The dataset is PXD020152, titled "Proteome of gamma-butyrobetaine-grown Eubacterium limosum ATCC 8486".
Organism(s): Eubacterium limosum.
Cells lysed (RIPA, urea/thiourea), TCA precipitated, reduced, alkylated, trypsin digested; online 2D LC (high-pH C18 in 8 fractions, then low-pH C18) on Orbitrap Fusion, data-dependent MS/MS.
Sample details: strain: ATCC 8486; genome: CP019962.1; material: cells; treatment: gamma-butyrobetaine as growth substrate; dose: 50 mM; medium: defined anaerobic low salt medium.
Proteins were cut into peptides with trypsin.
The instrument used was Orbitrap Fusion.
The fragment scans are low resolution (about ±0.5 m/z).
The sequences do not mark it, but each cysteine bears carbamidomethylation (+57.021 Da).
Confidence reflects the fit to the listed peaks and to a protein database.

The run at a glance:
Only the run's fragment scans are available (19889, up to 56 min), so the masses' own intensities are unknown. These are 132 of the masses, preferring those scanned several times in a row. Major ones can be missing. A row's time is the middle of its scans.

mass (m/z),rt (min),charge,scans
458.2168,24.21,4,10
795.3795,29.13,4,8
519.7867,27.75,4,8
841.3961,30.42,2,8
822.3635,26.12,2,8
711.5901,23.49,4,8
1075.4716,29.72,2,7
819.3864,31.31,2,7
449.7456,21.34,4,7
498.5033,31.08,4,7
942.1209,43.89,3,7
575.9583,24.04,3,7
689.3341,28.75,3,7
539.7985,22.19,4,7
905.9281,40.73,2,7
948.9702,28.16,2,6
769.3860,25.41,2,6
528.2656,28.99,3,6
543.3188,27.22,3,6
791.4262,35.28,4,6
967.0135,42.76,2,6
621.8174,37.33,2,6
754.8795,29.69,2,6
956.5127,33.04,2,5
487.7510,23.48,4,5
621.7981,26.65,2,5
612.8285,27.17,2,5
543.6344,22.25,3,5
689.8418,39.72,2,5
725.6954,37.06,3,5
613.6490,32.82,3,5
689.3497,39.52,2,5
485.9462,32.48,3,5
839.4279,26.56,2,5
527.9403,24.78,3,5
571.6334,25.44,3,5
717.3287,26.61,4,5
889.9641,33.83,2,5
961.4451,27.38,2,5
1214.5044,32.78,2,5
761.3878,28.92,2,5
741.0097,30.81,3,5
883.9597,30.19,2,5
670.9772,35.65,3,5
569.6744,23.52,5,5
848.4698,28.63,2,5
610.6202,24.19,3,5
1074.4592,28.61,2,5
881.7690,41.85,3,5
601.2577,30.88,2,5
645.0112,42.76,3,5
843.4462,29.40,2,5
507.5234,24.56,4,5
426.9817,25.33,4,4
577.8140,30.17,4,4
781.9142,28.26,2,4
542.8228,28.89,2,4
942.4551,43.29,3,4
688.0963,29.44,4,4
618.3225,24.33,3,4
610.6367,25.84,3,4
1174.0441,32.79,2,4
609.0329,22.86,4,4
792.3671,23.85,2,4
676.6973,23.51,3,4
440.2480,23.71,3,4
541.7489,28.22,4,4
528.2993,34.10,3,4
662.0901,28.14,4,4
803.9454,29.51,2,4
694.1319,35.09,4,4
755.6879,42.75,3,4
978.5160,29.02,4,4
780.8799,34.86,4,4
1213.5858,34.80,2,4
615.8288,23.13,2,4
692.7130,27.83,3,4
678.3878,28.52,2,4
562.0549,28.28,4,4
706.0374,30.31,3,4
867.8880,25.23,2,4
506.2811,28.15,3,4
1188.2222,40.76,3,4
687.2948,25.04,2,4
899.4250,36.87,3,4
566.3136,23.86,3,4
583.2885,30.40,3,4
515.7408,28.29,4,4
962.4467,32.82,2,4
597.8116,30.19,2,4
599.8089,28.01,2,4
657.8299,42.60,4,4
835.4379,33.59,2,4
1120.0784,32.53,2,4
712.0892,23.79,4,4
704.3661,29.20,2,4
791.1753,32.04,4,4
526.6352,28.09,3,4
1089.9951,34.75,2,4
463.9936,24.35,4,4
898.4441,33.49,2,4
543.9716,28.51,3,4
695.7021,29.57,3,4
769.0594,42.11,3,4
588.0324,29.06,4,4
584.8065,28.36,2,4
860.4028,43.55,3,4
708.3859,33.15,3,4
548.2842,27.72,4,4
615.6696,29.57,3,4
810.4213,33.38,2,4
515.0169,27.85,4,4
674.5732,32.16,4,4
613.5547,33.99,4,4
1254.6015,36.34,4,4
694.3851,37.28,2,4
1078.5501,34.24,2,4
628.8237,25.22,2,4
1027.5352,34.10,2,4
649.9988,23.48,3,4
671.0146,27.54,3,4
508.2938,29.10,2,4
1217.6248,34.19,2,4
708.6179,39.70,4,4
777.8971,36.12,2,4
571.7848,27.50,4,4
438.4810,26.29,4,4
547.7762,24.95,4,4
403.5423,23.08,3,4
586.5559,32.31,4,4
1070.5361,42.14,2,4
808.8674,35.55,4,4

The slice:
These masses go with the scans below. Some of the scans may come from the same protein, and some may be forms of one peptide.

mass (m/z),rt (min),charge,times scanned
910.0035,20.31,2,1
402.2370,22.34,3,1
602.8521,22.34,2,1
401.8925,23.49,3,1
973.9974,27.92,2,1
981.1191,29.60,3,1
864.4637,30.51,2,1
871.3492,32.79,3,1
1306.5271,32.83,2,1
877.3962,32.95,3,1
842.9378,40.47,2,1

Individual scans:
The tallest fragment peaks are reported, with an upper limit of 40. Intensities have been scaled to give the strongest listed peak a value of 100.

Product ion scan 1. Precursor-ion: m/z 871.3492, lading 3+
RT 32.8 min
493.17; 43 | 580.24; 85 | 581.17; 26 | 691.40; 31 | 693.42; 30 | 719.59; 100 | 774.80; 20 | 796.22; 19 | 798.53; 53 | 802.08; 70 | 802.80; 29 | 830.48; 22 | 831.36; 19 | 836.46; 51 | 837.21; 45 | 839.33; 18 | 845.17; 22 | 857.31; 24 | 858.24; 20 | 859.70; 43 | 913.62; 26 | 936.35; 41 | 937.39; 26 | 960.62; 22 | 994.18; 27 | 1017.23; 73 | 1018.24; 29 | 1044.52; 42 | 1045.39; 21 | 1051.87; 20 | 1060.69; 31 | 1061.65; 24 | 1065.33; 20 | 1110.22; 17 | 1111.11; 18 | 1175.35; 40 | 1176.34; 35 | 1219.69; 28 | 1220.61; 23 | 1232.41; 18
Top hit: DFMMTCACSAGPAFEGGEISCGTR
Match confidence: 0.99
Protein: Ferredoxin (B2M23_08375, A0AAC9QTU0)
Ions assigned: y4 493.17; y5 580.24; y6 693.42; y9 936.35; y10 1065.33; y14++ 719.59; y16++ 798.53; y19++ 994.18; y20++ 1044.52; y21++ 1110.22; b7 857.31; b10 1175.35; b11 1232.41; b18++ 960.62; b20++ 1060.69; b23++ 1219.69; b8 or b19++ 1017.23; y5 isotope 581.17; y9 isotope 937.39; b10 isotope 1176.34

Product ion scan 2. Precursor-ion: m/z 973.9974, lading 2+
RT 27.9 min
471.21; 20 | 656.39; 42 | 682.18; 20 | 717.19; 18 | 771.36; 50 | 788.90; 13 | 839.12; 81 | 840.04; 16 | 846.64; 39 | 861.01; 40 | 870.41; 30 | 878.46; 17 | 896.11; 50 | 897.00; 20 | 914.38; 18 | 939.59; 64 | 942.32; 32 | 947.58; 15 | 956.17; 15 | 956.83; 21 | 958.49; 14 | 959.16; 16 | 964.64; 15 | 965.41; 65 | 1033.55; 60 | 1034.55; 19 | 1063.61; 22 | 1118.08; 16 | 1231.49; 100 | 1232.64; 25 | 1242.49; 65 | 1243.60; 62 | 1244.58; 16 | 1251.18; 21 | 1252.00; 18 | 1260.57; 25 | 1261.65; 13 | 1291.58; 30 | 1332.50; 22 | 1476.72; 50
Top hit: GVVN(+0.98)GGTTNIYVDGQPVAGK
Match confidence: 0.80
Other possibilities: GVVNGGTTN(+0.98)IYVDGQPVAGK (0.05); anything else (0.15)
Too few site-determining ions to place the modification firmly.
Protein: Penicillin-binding protein 1A (B2M23_19900, A0AAC9W4T1)
Ions assigned for the first candidate: y5 471.21; y7 656.39; y8 771.36; y9 870.41; y10 1033.55; y12 1260.57; y16++ 788.90; y17++ 846.64; y18++ 896.11; b10 914.38; b13 1291.58; b15 1476.72; p-H2O++ 965.41; y10 isotope 1034.55; y12 isotope 1261.65

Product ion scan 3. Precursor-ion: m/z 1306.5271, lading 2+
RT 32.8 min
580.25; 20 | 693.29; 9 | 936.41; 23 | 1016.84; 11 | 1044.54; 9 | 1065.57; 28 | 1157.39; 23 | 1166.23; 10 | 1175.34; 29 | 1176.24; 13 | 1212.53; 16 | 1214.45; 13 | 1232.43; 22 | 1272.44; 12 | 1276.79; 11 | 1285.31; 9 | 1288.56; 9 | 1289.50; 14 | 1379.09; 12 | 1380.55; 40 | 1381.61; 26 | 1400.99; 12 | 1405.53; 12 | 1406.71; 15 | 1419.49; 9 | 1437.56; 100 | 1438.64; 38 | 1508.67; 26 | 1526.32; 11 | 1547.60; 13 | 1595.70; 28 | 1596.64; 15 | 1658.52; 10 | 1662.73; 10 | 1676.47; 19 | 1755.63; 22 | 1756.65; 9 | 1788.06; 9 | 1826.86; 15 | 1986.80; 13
Same neutral mass as scan 1, at another charge and at about the same time. Shared peaks include that scan's b10, b11, y5, y6, y9, y10 and y20++.
Top hit: DFMMTCACSAGPAFEGGEISCGTR
Match confidence: 0.99
Protein: Ferredoxin (B2M23_08375, A0AAC9QTU0)
Ions assigned: y5 580.25; y6 693.29; y9 936.41; y10 1065.57; y11 1212.53; y13 1380.55; y14 1437.56; y15 1508.67; y16 1595.70; y17 1755.63; y18 1826.86; y19 1986.80; y20++ 1044.54; b10 1175.34; b11 1232.43; b14 1547.60; b15 1676.47; b10-H2O 1157.39; b11-H2O 1214.45; b15-H2O 1658.52; b10 isotope 1176.24; y13 isotope 1381.61; y14 isotope 1438.64; y16 isotope 1596.64; y17 isotope 1756.65

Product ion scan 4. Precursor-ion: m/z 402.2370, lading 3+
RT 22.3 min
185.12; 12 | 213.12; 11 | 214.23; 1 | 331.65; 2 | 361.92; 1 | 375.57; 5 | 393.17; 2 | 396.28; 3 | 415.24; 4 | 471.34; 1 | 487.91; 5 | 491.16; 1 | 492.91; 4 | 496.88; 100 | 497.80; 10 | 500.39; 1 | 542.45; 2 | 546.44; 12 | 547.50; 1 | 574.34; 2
Top hit: IVYTEKPGGLK
Match confidence: 0.90
Protein: Ferredoxin (B2M23_08375, A0AAC9QTU0)
Ions assigned: y5 471.34; y8++ 415.24; y9++ 496.88; y10++ 546.44; b2 213.12; y9-H2O++ 487.91; a2 185.12; p-H2O+++ 396.28

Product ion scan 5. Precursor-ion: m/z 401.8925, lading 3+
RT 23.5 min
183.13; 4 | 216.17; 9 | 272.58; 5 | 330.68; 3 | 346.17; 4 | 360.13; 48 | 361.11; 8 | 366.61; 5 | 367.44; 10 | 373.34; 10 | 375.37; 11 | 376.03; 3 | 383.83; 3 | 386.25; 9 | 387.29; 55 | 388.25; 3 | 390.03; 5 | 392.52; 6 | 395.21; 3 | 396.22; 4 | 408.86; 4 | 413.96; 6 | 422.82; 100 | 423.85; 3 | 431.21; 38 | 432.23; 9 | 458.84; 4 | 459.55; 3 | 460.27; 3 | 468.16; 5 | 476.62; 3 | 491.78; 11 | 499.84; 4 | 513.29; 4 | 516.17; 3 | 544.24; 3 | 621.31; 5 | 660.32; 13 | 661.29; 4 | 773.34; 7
Top hit: RQVEFLAGQR
Match confidence: 0.99
Protein: Ferredoxin (B2M23_08375, A0AAC9QTU0)
Ions assigned: y3 360.13; y4 431.21; y4++ 216.17; y5 544.24; y5++ 272.58; y6++ 346.17; y8++ 460.27; b4 513.29; b5 660.32; b5++ 330.68; b6 773.34; b6++ 387.29; b7++ 422.82; y3 isotope 361.11; y4 isotope 432.23; b5 isotope 661.29

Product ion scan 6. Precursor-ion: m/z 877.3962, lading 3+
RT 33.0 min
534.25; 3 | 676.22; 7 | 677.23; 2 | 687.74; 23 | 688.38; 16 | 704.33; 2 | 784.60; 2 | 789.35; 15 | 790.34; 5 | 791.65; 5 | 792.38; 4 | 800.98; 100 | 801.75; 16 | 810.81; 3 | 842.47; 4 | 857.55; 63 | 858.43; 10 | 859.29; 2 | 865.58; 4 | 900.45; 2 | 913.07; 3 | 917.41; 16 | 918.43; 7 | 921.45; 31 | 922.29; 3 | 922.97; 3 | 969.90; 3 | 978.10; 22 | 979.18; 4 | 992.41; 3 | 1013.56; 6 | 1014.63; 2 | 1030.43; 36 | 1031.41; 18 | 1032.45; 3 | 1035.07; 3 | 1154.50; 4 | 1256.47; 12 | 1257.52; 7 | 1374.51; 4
Top hit: LCCEIIQLPEPTNDDNLADEDR
Match confidence: 0.90
Protein: Ferredoxin (B2M23_08375, A0AAC9QTU0)
Ions assigned: y4 534.25; y12 1374.51; y12++ 687.74; y14++ 800.98; y15++ 857.55; y16++ 921.45; y17++ 978.10; b5 676.22; b6 789.35; b7 917.41; b8 1030.43; b10 1256.47; b14++ 842.47; b6 isotope 790.34; b7 isotope 918.43; b8 isotope 1031.41; b10 isotope 1257.52

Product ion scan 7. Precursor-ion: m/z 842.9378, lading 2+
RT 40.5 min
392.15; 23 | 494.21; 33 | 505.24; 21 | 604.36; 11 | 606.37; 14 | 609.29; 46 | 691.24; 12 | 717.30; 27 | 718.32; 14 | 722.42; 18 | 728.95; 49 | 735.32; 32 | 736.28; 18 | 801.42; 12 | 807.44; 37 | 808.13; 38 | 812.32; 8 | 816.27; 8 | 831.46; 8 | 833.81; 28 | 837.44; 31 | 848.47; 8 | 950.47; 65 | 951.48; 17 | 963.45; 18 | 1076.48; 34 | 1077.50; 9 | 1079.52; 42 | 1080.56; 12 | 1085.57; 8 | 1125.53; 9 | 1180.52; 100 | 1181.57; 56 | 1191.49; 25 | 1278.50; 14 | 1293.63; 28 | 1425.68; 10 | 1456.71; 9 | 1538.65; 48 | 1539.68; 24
Top hit: DIYITEIDIDSFIK
Match confidence: 0.99
Protein: Ferredoxin (B2M23_08375, A0AAC9QTU0)
Ions assigned: y4 494.21; y5 609.29; y6 722.42; y7 837.44; y8 950.47; y9 1079.52; y10 1180.52; y11 1293.63; y12 1456.71; y12++ 728.95; b3 392.15; b4 505.24; b5 606.37; b6 735.32; b7 848.47; b8 963.45; b9 1076.48; b10 1191.49; b11 1278.50; b12 1425.68; b13 1538.65; b6-H2O 717.30; p-H2O++ 833.81; b6-H2O isotope 718.32; b6 isotope 736.28; y8 isotope 951.48; b9 isotope 1077.50; y9 isotope 1080.56; y10 isotope 1181.57; b13 isotope 1539.68

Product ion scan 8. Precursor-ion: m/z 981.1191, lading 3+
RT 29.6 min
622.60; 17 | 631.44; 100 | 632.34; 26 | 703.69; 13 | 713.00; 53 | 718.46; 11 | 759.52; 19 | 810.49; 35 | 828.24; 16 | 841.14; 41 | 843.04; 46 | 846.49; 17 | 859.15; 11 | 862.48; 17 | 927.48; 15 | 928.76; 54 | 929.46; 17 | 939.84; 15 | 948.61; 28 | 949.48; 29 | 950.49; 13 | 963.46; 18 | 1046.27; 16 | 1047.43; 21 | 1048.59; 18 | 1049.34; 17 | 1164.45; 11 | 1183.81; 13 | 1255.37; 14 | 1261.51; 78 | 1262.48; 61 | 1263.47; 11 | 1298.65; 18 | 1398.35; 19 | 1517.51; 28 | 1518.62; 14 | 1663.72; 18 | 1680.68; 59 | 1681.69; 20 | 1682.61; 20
Top hit: VQSAMEAESLNEDLYPSQSGSAAAASEAK
Match confidence: 0.90
Protein: Penicillin-binding protein 1A (B2M23_19900, A0AAC9W4T1)
Ions assigned: y8 718.46; y10 862.48; y11 949.48; y13 1164.45; y14 1261.51; y14++ 631.44; y15++ 713.00; y19++ 948.61; b8 846.49; b10 1046.27; b14 1517.51; b14++ 759.52; b15 1680.68; b15++ 841.14; b23++ 1183.81; b28++ 1398.35; b8-H2O 828.24; y11 isotope 950.49; y14 isotope 1262.48; b14 isotope 1518.62; b15 isotope 1681.69

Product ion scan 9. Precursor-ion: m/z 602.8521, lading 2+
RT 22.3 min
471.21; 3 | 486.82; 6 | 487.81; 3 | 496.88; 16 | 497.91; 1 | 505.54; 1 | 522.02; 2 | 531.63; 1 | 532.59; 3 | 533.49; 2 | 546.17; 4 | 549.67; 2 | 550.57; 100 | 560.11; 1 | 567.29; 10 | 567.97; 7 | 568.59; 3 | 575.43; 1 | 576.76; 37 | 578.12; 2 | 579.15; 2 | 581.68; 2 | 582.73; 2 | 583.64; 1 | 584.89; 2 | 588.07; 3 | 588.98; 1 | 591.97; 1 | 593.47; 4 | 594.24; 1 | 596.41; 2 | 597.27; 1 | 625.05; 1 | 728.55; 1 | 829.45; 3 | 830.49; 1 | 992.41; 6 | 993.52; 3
The same neutral mass as scan 4, in a different charge state and at about the same time. Shared peaks include scan 4's y5, y9++ and y10++.
Top hit: IVYTEKPGGLK
Match confidence: 0.90
Protein: Ferredoxin (B2M23_08375, A0AAC9QTU0)
Ions assigned: y5 471.21; y8 829.45; y9 992.41; y9++ 496.88; y10++ 546.17; y8 isotope 830.49; y9 isotope 993.52

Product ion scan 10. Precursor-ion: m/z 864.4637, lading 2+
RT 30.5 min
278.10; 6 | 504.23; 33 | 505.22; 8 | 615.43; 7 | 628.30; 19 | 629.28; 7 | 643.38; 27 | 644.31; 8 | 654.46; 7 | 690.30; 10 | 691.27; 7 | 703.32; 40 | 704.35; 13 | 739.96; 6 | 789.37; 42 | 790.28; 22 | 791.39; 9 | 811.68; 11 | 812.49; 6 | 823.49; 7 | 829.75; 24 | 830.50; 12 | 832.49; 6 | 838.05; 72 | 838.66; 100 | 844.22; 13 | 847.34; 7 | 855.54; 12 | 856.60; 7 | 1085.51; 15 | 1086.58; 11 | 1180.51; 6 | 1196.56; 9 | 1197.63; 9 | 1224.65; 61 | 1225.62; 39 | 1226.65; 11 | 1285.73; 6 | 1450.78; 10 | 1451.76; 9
Top hit: REPFIPGVNTIPEMK
Match confidence: 0.90
Protein: Ferredoxin (B2M23_08375, A0AAC9QTU0)
Ions assigned: y2 278.10; y4 504.23; y7 832.49; y10 1085.51; b5 643.38; b11 1224.65; b13 1450.78; y11-H2O 1180.51; a5 615.43; p-H2O++ 855.54; y4 isotope 505.22; b5 isotope 644.31; y10 isotope 1086.58; b11 isotope 1225.62; b13 isotope 1451.76

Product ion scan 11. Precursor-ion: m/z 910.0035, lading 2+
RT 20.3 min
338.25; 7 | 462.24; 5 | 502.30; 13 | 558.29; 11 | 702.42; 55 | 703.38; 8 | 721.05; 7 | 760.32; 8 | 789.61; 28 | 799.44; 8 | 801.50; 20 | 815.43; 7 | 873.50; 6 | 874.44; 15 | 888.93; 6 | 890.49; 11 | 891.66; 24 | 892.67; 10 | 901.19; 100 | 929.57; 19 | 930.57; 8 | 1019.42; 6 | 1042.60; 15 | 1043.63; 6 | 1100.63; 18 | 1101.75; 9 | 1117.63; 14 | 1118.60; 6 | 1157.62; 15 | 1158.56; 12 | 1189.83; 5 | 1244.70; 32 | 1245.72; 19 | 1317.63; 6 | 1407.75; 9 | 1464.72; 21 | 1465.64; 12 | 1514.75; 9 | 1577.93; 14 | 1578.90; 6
Top hit: QILGYSDIQVSLDVLR
Match confidence: 0.99
Protein: Ferredoxin (B2M23_08375, A0AAC9QTU0)
Ions assigned: y4 502.30; y6 702.42; y7 801.50; y8 929.57; y9 1042.60; y10 1157.62; y11 1244.70; y12 1407.75; y13 1464.72; y14 1577.93; y14++ 789.61; b8 890.49; b10 1117.63; b12 1317.63; b3-NH3 338.25; b5-NH3 558.29; b7-NH3 760.32; b8-NH3 873.50; b10-NH3 1100.63; b14-NH3 1514.75; p-H2O++ 901.19; y6 isotope 703.38; y8 isotope 930.57; y9 isotope 1043.63; b10-NH3 isotope 1101.75; b10 isotope 1118.60; y10 isotope 1158.56; y11 isotope 1245.72; y13 isotope 1465.64; y14 isotope 1578.90

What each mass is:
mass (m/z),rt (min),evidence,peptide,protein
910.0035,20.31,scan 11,QILGYSDIQVSLDVLR,Ferredoxin (A0AAC9QTU0)
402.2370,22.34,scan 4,IVYTEKPGGLK,Ferredoxin (A0AAC9QTU0)
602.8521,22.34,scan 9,IVYTEKPGGLK,Ferredoxin (A0AAC9QTU0)
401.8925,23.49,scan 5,RQVEFLAGQR,Ferredoxin (A0AAC9QTU0)
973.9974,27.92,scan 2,GVVN(+0.98)GGTTNIYVDGQPVAGK (site uncertain),Penicillin-binding protein 1A (A0AAC9W4T1)
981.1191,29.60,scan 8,VQSAMEAESLNEDLYPSQSGSAAAASEAK,Penicillin-binding protein 1A (A0AAC9W4T1)
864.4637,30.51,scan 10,REPFIPGVNTIPEMK,Ferredoxin (A0AAC9QTU0)
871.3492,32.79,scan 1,DFMMTCACSAGPAFEGGEISCGTR,Ferredoxin (A0AAC9QTU0)
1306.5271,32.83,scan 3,DFMMTCACSAGPAFEGGEISCGTR,Ferredoxin (A0AAC9QTU0)
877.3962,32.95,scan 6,LCCEIIQLPEPTNDDNLADEDR,Ferredoxin (A0AAC9QTU0)
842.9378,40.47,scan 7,DIYITEIDIDSFIK,Ferredoxin (A0AAC9QTU0)

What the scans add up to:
- Scans 1, 3, 4, 5, 6, 7, 9, 10 and 11: 7 peptides of Ferredoxin (B2M23_08375, A0AAC9QTU0). These scans cover residues 12-21, 132-153, 160-175, 259-269, 323-337, 398-421 and 508-521 of its 641 residues.
- Scans 2 and 8: 2 peptides of Penicillin-binding protein 1A (B2M23_19900, A0AAC9W4T1). These scans cover residues 381-409 and 627-646 of its 940 residues.